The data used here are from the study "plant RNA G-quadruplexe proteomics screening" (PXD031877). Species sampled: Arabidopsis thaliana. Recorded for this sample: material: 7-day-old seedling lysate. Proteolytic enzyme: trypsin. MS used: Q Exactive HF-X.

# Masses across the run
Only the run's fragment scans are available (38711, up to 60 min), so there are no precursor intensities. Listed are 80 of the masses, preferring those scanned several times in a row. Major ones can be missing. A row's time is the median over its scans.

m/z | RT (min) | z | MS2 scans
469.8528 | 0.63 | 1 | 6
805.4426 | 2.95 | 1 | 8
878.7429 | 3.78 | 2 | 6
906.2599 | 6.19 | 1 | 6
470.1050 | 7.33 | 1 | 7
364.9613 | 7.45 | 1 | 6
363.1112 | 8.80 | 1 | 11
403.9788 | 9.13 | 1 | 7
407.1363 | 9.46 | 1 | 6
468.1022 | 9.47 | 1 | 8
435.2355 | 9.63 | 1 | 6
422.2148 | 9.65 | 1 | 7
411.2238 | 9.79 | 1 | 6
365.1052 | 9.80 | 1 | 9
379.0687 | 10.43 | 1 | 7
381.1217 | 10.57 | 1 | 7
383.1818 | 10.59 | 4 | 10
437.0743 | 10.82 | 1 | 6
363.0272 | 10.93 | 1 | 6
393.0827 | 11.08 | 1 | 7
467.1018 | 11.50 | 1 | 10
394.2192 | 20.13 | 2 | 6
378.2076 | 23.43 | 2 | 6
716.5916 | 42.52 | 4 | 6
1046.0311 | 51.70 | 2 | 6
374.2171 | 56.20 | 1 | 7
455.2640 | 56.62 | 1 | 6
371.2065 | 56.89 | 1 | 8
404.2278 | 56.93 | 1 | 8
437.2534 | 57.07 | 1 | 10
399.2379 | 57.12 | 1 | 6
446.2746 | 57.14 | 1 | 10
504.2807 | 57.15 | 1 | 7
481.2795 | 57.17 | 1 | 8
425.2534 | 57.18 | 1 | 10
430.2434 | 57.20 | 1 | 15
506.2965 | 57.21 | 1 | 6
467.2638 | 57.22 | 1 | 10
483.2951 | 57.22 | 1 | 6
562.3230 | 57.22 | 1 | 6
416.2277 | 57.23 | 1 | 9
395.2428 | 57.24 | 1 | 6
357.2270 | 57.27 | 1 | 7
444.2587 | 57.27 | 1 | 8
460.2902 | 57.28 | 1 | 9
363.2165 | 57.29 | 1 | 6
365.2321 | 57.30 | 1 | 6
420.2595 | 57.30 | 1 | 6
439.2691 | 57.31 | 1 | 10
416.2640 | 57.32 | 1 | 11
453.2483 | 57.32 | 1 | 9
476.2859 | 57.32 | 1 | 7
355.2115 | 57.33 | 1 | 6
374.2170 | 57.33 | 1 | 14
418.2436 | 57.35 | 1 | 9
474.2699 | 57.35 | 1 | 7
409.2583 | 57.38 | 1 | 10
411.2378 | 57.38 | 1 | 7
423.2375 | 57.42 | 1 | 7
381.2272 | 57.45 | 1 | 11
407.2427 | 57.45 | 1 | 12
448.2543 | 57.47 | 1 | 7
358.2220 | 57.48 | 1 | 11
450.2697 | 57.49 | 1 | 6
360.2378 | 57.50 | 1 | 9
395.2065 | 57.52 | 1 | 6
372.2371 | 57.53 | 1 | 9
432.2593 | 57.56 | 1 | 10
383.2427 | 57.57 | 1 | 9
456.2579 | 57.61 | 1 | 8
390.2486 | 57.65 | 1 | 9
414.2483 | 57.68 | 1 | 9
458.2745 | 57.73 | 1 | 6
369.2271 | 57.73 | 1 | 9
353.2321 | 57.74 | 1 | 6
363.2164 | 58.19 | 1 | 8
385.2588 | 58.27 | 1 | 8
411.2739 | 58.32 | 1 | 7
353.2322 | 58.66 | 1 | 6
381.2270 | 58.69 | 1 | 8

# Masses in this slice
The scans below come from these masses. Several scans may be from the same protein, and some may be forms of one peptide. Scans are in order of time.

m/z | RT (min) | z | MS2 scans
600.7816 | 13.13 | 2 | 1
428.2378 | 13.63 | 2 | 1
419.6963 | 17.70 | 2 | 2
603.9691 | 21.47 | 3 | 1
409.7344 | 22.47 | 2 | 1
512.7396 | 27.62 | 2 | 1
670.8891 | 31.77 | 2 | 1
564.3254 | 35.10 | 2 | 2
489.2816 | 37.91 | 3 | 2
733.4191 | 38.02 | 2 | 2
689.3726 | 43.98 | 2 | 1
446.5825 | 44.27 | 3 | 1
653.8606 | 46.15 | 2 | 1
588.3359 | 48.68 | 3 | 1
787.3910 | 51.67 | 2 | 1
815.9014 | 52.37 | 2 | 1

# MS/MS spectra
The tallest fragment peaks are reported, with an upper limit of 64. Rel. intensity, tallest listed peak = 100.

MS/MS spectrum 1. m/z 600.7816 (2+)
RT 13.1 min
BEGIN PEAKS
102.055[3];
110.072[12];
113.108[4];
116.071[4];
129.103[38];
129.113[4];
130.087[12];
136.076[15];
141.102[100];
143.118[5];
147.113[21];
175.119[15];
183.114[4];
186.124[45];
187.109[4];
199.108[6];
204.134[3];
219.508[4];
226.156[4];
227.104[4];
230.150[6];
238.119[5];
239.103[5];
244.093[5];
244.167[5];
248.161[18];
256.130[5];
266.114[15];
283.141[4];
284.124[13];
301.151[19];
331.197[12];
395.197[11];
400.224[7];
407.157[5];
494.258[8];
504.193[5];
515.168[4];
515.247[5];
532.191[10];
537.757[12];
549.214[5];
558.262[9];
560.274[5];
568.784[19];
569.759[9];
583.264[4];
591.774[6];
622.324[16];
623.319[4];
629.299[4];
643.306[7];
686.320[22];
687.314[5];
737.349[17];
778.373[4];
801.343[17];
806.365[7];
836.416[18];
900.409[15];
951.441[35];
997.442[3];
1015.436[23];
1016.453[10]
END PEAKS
Fragment matches: y1-18 at 129.103; y1-17 at 130.087; immonium Y at 136.076; y1 at 147.113; b1 at 186.124; y2-18 at 230.150; internal DGA at 244.093; y2 at 248.161; b2-18 at 283.141; b2-17 at 284.124; b2 at 301.151; y3-64 at 331.197; y3 at 395.197; b3 at 400.224; internal DGAY at 407.157; b4 at 515.247; y4 at 558.262; prec-64^2 at 568.784; prec-18^2 at 591.774; y6-64 at 622.324; y5 at 629.299; b6 at 643.306; y6 at 686.320; y7-64 at 737.349; a7 at 778.373; y7 at 801.343; b7 at 806.365; y8-64 at 836.416; y8 at 900.409; y9-64 at 951.441; y9-18 at 997.442; y9 at 1015.436
Top candidate: (+57.02)-KDVDGAYM(+15.99)TK, probable, 85%

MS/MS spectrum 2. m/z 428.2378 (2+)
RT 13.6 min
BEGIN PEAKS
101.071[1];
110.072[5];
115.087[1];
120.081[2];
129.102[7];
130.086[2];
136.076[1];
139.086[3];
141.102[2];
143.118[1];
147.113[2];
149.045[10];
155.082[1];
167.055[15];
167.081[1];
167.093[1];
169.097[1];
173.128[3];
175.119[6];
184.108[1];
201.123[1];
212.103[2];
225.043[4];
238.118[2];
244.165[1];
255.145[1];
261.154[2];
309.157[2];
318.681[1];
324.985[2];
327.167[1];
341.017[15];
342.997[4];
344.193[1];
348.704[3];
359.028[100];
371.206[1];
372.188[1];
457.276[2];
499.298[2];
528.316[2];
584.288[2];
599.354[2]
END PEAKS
Fragment matches: a1 at 101.071; y1 at 175.119; y3-18 at 371.206; y3-17 at 372.188; y5 at 599.354
Top candidate: QQPLDVR, probable, 90%
From: Myb-like protein X (AXX17_At4g41080, A0A178V0U3)

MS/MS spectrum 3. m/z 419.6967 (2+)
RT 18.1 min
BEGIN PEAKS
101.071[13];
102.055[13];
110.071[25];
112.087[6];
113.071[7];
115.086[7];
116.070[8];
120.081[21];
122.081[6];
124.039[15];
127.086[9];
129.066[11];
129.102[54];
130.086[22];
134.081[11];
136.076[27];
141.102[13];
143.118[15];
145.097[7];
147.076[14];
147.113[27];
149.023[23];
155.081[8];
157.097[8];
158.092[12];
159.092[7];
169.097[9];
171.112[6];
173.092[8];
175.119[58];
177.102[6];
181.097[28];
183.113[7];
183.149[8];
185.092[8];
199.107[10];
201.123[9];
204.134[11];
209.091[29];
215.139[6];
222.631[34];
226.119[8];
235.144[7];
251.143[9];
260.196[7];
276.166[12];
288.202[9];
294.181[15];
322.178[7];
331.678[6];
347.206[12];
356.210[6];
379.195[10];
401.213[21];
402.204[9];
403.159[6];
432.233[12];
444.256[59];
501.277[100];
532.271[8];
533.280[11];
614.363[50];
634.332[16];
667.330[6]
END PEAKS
Fragment matches: immonium R-17 at 112.087; y1-17 at 158.092; immonium W at 159.092; y1 at 175.119; y3 at 432.233; y4 at 533.280; y5 at 634.332
Top candidate: GM(+15.99)TTWAR, probable, 90%
From: Protein trichome birefringence-like 39 (TBL39, Q9SIN2)

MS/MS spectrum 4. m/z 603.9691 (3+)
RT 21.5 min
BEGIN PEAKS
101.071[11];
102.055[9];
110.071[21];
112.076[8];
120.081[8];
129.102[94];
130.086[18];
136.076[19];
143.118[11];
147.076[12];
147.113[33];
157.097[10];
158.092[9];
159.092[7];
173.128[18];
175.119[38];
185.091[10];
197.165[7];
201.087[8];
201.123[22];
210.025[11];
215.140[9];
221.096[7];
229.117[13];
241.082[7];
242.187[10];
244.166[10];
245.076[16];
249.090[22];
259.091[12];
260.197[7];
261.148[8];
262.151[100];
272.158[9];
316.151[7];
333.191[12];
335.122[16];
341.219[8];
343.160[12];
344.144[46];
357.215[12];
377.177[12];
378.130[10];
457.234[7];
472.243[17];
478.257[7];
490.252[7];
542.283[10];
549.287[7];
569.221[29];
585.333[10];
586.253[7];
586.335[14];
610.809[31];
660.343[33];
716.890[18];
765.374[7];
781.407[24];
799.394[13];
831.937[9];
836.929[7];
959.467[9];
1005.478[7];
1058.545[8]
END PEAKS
Fragment matches: immonium Q at 101.071; immonium E at 102.055; immonium H at 110.071; y1-17 at 158.092; y1 at 175.119; b2-64 at 185.091; a2 at 221.096; b2 at 249.090; y2 at 262.151; y6-17^2 at 343.160; internal IDD at 344.144; y3 at 377.177; b3 at 378.130; y12^3 at 478.257; y9^2 at 542.283; y10^2 at 610.809; y11^2 at 660.343; y12^2 at 716.890; y13^2 at 781.407; y7 at 799.394; y14^2 at 831.937
Top candidate: M(+15.99)TEIVHQRPPIDDSR, secure, 99%
From: Probable transcription factor At3g04930 (At3g04930, Q9CAV7) (or a close relative)

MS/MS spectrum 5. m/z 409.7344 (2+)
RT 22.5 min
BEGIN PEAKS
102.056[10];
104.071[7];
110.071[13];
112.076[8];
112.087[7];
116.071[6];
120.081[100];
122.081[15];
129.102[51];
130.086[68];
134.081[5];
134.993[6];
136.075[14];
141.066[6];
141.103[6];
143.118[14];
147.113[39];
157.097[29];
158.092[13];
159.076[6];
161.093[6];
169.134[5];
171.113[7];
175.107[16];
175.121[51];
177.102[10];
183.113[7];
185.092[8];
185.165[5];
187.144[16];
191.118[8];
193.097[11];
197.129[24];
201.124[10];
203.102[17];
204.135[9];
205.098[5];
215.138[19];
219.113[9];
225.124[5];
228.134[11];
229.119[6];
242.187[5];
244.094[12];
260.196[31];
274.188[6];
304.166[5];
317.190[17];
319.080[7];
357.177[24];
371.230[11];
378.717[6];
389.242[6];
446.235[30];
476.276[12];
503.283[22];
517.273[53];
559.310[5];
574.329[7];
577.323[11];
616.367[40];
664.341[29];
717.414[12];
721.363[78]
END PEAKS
Fragment matches: immonium E at 102.056; y1-18 at 129.102; y1-17 at 130.086; y1 at 147.113; a2 at 175.107; b2-18 at 185.092; b2 at 203.102; y2-18 at 242.187; y2 at 260.196; internal LNE at 357.177; y3-18 at 371.230; y3 at 389.242; y4 at 503.283; y5 at 616.367; y6 at 717.414
Top candidate: TTLNELK, secure, 99%
From: Probable transcription factor At3g04930 (At3g04930, Q9CAV7)

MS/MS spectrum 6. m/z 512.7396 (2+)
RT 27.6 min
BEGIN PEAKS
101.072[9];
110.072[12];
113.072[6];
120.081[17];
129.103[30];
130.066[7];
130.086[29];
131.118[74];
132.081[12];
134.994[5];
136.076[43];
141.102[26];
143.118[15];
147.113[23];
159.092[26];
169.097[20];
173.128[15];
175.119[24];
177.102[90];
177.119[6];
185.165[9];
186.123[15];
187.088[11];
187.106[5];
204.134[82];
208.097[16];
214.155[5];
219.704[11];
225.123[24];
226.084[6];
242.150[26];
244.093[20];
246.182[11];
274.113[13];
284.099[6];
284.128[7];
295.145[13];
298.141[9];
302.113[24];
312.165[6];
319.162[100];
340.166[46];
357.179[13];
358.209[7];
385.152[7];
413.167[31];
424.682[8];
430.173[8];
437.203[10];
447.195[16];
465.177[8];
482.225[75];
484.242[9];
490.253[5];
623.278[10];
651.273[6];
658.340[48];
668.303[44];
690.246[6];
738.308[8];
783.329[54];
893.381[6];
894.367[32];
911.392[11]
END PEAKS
Fragment matches: immonium Q at 101.072; y1-18 at 129.103; y1-17 at 130.086; immonium Y at 136.076; y1 at 147.113; immonium W at 159.092; a2 at 214.155; b2-17 at 225.123; b2 at 242.150; y2 at 319.162; b3 at 357.179; internal QDW at 430.173; y6-18^2 at 447.195; internal DWY at 465.177; y3 at 482.225; y4-17 at 651.273; y4 at 668.303; y5 at 783.329; y6-18 at 893.381; y6-17 at 894.367; y6 at 911.392
Top candidate: IQDWYD(+57.02)K, favoured, 65% or IQDWYDK(+57.02), outside chance, 10%

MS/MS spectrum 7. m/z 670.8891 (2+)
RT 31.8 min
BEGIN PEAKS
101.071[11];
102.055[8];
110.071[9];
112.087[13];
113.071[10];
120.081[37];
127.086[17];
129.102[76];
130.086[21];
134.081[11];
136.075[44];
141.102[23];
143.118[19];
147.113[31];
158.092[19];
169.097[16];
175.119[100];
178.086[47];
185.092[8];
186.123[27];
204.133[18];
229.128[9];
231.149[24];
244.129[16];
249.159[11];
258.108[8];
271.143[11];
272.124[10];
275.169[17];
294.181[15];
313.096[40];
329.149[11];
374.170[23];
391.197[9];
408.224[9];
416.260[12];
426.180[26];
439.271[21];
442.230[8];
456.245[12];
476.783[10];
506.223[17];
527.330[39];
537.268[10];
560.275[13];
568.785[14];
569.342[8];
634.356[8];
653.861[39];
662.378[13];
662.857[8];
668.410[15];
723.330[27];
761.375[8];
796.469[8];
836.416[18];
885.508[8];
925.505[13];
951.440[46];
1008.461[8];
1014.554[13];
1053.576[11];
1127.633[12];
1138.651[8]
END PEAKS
Fragment matches: immonium Q at 101.071; immonium E at 102.055; immonium R-17 at 112.087; y1-17 at 158.092; y1 at 175.119; y3 at 416.260; b4 at 569.342; prec-17^2 at 662.378; b5 at 668.410; b6 at 796.469; y7 at 885.508; b7 at 925.505; y8 at 1014.554; b8 at 1053.576; y9 at 1127.633
Top candidate: (+57.02)-RLELVQEQIR, favoured, 65%
From: Probable transcription factor At3g04930 (At3g04930, Q9CAV7) (or a close relative), if the peptide is right

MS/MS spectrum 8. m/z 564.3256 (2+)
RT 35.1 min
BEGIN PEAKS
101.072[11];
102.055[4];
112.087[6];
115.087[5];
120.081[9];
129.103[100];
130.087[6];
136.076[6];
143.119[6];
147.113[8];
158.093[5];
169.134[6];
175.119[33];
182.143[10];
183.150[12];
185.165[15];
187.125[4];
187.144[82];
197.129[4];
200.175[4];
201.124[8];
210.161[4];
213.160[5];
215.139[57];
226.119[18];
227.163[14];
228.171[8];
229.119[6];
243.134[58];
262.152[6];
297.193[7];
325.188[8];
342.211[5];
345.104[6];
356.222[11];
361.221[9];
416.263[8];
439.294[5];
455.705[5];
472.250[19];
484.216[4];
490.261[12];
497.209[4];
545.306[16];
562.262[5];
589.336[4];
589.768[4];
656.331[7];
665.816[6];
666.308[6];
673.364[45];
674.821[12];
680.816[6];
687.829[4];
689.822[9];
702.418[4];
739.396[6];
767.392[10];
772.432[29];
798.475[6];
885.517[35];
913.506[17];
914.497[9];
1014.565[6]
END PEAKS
Fragment matches: immonium Q at 101.072; immonium E at 102.055; immonium R-17 at 112.087; y1-17 at 158.093; y1 at 175.119; a2 at 215.139; b2 at 243.134; b3 at 356.222; y3 at 416.263; y4 at 545.306; y5 at 673.364; y6 at 772.432; y7 at 885.517; y8 at 1014.565
Top candidate: LELVQEQIR, secure, 99%
From: Probable transcription factor At3g04930 (At3g04930, Q9CAV7) (or a close relative)

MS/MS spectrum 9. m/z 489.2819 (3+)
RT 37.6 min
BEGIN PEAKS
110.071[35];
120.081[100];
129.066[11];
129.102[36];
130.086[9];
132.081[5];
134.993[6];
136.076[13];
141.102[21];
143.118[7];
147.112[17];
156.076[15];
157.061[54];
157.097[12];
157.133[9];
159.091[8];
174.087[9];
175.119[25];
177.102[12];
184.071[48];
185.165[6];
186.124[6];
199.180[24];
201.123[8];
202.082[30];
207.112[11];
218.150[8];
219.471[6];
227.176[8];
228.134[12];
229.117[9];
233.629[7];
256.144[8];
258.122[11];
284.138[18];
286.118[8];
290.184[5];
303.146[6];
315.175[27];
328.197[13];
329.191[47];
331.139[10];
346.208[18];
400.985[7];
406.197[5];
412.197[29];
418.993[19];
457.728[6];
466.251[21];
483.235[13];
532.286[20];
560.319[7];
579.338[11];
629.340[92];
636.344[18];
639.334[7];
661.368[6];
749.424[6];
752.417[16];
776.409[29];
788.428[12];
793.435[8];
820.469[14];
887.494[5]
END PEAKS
Fragment matches: immonium H at 110.071; immonium F at 120.081; y1 at 175.119; y4^2 at 233.629; b5-18^2 at 328.197; y3 at 329.191; y4 at 466.251; b4 at 560.319; y5 at 579.338; y6-17 at 661.368; y7-17 at 776.409; b6 at 788.428; y7 at 793.435; b7 at 887.494
Top candidate: K(+57.02)QFVIDVLHPGR, outside chance, 25% or (+57.02)-KQFVIDVLHPGR, outside chance, 15%
From: Small ribosomal subunit protein eS24z (RPS24A, Q9SS17) (or a close relative), if the peptide is right

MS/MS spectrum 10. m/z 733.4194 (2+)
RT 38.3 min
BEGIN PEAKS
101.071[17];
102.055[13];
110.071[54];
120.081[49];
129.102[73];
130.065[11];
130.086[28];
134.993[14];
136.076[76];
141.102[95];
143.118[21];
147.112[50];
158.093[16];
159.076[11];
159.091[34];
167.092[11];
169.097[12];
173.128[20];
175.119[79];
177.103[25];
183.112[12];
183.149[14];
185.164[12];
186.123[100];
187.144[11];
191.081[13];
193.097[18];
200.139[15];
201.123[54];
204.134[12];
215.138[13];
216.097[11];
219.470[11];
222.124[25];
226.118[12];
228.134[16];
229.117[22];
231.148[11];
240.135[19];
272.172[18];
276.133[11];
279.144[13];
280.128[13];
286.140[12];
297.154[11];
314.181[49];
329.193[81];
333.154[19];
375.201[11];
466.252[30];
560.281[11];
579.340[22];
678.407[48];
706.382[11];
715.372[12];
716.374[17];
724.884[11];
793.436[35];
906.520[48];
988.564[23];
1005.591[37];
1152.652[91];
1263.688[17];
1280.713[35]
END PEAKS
Fragment matches: immonium Q at 101.071; immonium H at 110.071; immonium F at 120.081; y1-17 at 158.093; y1 at 175.119; b1 at 186.123; internal ID-28 at 201.123; internal ID at 229.117; internal QF at 276.133; b2-17 at 297.154; b2 at 314.181; y3 at 329.193; internal QFV at 375.201; y4 at 466.252; y5 at 579.340; y6 at 678.407; y7 at 793.436; y8 at 906.520; y9-17 at 988.564; y9 at 1005.591; y10 at 1152.652; y11-17 at 1263.688; y11 at 1280.713
Top candidate: (+57.02)-KQFVIDVLHPGR, probable, 85%
From: Small ribosomal subunit protein eS24z (RPS24A, Q9SS17) (or a close relative)

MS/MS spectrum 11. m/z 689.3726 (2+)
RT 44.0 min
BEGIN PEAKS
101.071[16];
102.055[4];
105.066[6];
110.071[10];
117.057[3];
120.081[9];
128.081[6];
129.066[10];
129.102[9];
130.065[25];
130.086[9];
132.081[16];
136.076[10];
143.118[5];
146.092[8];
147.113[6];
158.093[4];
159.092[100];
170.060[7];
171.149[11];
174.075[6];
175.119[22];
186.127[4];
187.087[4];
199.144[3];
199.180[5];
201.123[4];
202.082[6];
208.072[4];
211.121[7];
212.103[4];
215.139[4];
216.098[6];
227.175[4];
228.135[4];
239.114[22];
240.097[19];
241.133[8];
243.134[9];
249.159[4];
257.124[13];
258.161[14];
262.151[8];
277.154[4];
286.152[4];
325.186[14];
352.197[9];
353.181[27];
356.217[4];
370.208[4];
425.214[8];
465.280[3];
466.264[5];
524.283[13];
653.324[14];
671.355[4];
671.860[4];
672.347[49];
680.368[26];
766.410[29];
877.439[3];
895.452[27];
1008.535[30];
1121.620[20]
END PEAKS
Fragment matches: a1 at 101.071; immonium E at 102.055; immonium Y at 136.076; y1-17 at 158.093; y1 at 175.119; internal IL-28 at 199.180; internal LE-28 at 215.139; internal IL at 227.175; b2-18 at 239.114; b2-17 at 240.097; internal LE at 243.134; b2 at 257.124; y2 at 262.151; b3-18 at 352.197; b3-17 at 353.181; internal ILE at 356.217; b3 at 370.208; y3 at 425.214; b4-18 at 465.280; b4-17 at 466.264; y4 at 524.283; y5 at 653.324; prec-18^2 at 680.368; y6 at 766.410; y7-18 at 877.439; y7 at 895.452; y8 at 1008.535; y9 at 1121.620
Top candidate: QQILELEVYSR, secure, 99%
From: Probable transcription factor At3g04930 (At3g04930, Q9CAV7) (or a close relative)

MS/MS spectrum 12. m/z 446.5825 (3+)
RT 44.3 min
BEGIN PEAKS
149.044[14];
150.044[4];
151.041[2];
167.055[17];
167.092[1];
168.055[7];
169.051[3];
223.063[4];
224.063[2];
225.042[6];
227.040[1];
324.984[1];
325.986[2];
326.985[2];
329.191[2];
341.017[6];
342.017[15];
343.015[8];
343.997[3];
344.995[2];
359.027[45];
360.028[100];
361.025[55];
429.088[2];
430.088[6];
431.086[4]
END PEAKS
Fragment matches: no ion series assigned
Top candidate: unknown

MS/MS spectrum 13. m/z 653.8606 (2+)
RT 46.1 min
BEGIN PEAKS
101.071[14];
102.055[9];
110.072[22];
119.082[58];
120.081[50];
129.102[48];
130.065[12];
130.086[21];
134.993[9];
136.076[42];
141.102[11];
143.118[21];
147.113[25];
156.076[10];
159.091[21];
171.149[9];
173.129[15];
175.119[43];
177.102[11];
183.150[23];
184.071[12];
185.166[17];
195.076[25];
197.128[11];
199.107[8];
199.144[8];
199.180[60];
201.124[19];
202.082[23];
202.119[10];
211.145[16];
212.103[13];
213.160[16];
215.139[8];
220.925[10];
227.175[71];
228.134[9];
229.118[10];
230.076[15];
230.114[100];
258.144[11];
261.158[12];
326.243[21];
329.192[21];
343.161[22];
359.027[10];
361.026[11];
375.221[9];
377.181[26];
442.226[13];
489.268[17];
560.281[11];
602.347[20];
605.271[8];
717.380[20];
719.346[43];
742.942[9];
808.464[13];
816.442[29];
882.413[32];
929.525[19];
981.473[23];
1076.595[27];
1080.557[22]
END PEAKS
Fragment matches: immonium Q at 101.071; immonium E at 102.055; immonium F at 120.081; y1-18 at 129.102; y1-17 at 130.086; y1 at 147.113; a2 at 202.119; b2-18 at 212.103; b2 at 230.114; y2-18 at 258.144; internal DLN at 343.161; y3 at 375.221; b3 at 377.181; internal VDLN at 442.226; y4 at 489.268; y5 at 602.347; y6 at 717.380; y7 at 816.442; y8 at 929.525; y9 at 1076.595
Top candidate: TQFLVDLNVEK isolated at M+1, secure, 99%
From: Protein trichome birefringence-like 39 (TBL39, Q9SIN2)

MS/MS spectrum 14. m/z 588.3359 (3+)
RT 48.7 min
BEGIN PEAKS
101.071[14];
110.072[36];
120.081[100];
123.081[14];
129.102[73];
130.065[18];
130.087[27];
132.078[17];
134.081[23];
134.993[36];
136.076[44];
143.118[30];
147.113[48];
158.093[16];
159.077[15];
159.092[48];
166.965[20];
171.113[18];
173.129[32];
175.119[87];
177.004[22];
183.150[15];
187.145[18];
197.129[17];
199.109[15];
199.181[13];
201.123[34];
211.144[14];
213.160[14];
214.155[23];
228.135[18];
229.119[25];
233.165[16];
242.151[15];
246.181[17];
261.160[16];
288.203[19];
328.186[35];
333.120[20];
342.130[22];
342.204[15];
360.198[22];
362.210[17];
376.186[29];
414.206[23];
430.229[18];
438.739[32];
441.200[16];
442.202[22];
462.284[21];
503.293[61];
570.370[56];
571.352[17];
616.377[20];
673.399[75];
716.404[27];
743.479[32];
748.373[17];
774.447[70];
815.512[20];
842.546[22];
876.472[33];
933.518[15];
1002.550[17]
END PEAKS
Fragment matches: immonium Q at 101.071; immonium H at 110.072; y1-17 at 158.093; immonium W at 159.092; y1 at 175.119; y2 at 288.203; internal LDI at 342.204; b7-17^2 at 430.229; b7^2 at 438.739; b4 at 462.284; y4 at 503.293; y5 at 616.377; y6 at 673.399; internal PVHWLD at 748.373; y7 at 774.447; b7 at 876.472; y9 at 1002.550
Top candidate: KPVHWLDITGLSQLR, secure, 99%
From: Protein trichome birefringence-like 39 (TBL39, Q9SIN2)

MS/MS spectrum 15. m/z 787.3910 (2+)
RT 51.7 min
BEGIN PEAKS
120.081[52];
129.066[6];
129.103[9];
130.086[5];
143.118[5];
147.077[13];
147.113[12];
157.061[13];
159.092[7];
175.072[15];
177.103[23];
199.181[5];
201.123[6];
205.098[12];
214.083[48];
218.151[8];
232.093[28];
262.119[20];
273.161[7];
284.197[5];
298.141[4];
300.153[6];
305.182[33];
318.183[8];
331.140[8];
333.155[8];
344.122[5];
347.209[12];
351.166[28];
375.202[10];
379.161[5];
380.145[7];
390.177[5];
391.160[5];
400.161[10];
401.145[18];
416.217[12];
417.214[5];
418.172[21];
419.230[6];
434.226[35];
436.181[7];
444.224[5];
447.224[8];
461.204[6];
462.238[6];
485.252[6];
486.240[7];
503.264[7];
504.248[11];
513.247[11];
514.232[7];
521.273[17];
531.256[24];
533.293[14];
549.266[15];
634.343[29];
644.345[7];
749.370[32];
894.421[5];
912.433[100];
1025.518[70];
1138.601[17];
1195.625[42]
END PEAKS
Fragment matches: immonium F at 120.081; y1-18 at 129.103; y1-17 at 130.086; a2 at 147.077; y1 at 147.113; b2-18 at 157.061; b2 at 175.072; internal GF-28 at 177.103; y2-17 at 201.123; internal GF at 205.098; b3-18 at 214.083; y2 at 218.151; b3 at 232.093; internal GFG at 262.119; internal GLI at 284.197; y3 at 305.182; internal FGL at 318.183; a4 at 351.166; internal GFGL at 375.202; b4 at 379.161; internal YDT at 380.145; y4-18 at 416.217; b5-18 at 418.172; y4 at 434.226; b5 at 436.181; a6 at 521.273; b6-18 at 531.256; y5 at 533.293; b6 at 549.266; y6 at 634.343; b7-18 at 644.345; y7 at 749.370; y8-18 at 894.421; y8 at 912.433; y9 at 1025.518; y10 at 1138.601; y11 at 1195.625
Top candidate: SSGFGLIYDTVESAK, secure, 99%
From: Small ribosomal subunit protein eS24z (RPS24A, Q9SS17)

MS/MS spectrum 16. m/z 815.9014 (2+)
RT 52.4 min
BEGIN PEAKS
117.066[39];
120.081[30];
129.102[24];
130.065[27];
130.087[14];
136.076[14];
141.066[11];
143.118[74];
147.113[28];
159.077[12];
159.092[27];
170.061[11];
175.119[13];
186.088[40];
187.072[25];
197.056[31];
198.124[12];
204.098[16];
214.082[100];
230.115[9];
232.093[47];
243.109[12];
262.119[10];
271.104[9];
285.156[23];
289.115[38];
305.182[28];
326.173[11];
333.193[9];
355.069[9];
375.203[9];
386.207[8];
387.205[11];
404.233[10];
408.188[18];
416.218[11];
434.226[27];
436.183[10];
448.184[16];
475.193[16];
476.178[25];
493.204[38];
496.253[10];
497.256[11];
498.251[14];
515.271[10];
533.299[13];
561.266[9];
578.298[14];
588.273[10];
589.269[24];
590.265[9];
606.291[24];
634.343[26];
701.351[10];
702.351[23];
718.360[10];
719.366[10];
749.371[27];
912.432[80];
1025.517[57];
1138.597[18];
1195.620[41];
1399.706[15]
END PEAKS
Fragment matches: a1 at 117.066; immonium F at 120.081; y1-18 at 129.102; y1-17 at 130.087; immonium Y at 136.076; internal SA-18 at 141.066; y1 at 147.113; internal SA at 159.077; a2 at 204.098; b2-18 at 214.082; b2 at 232.093; internal GFG at 262.119; b3-18 at 271.104; b3 at 289.115; y3 at 305.182; internal GFGL at 375.203; a4 at 408.188; y4-18 at 416.218; y4 at 434.226; b4 at 436.183; b5-18 at 475.193; b5 at 493.204; y5 at 533.299; a6 at 578.298; b6-18 at 588.273; b6 at 606.291; y6 at 634.343; b7 at 719.366; y7 at 749.371; y8 at 912.432; y9 at 1025.517; y10 at 1138.597; y11 at 1195.620; y13 at 1399.706
Top candidate: (+57.02)-SSGFGLIYDTVESAK, uncertain, 45%
From: Small ribosomal subunit protein eS24z (RPS24A, Q9SS17), if the peptide is right

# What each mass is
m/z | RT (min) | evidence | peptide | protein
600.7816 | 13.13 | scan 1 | (+57.02)-KDVDGAYM(+15.99)TK | -
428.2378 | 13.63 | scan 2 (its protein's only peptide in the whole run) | QQPLDVR | Myb-like protein X (A0A178V0U3) (rests on one peptide)
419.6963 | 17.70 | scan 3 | GM(+15.99)TTWAR | TBL39
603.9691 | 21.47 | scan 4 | M(+15.99)TEIVHQRPPIDDSR | At3g04930 (or a close relative)
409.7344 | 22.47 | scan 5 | TTLNELK | At3g04930
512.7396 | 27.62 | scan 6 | IQDWYD(+57.02)K (uncertain) | -
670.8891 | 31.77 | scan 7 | (+57.02)-RLELVQEQIR (uncertain) | At3g04930 (or a close relative), if the peptide is right
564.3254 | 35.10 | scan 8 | LELVQEQIR | At3g04930 (or a close relative)
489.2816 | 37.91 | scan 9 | K(+57.02)QFVIDVLHPGR (only a guess) | RPS24A (or a close relative), if the peptide is right
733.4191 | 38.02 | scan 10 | (+57.02)-KQFVIDVLHPGR | RPS24A (or a close relative)
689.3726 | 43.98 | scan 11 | QQILELEVYSR | At3g04930 (or a close relative)
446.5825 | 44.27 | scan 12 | not assigned | -
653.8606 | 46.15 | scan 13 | TQFLVDLNVEK isolated at M+1 | TBL39
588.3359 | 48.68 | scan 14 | KPVHWLDITGLSQLR | TBL39
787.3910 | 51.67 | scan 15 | SSGFGLIYDTVESAK | RPS24A
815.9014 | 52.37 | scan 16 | (+57.02)-SSGFGLIYDTVESAK (only a guess) | RPS24A, if the peptide is right

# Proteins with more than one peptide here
- Scans 3, 13 and 14: 3 peptides of Protein trichome birefringence-like 39 (TBL39, Q9SIN2). These scans cover residues 169-179, 240-246 and 313-327 of its 367 residues.
- Scans 4, 5, 8 and 11: 4 peptides of Probable transcription factor At3g04930 (At3g04930, Q9CAV7). These scans cover residues 121-135, 423-433 and 435-450 of its 456 residues. 3 of the peptides could also come from a close relative. Scan 7 may belong here too.
- Scans 10 and 15: 2 peptides of Small ribosomal subunit protein eS24z (RPS24A, Q9SS17). These scans cover residues 22-33 and 71-85 of its 133 residues. 1 of the peptides could also come from a close relative. Scans 9 and 16 may belong here too.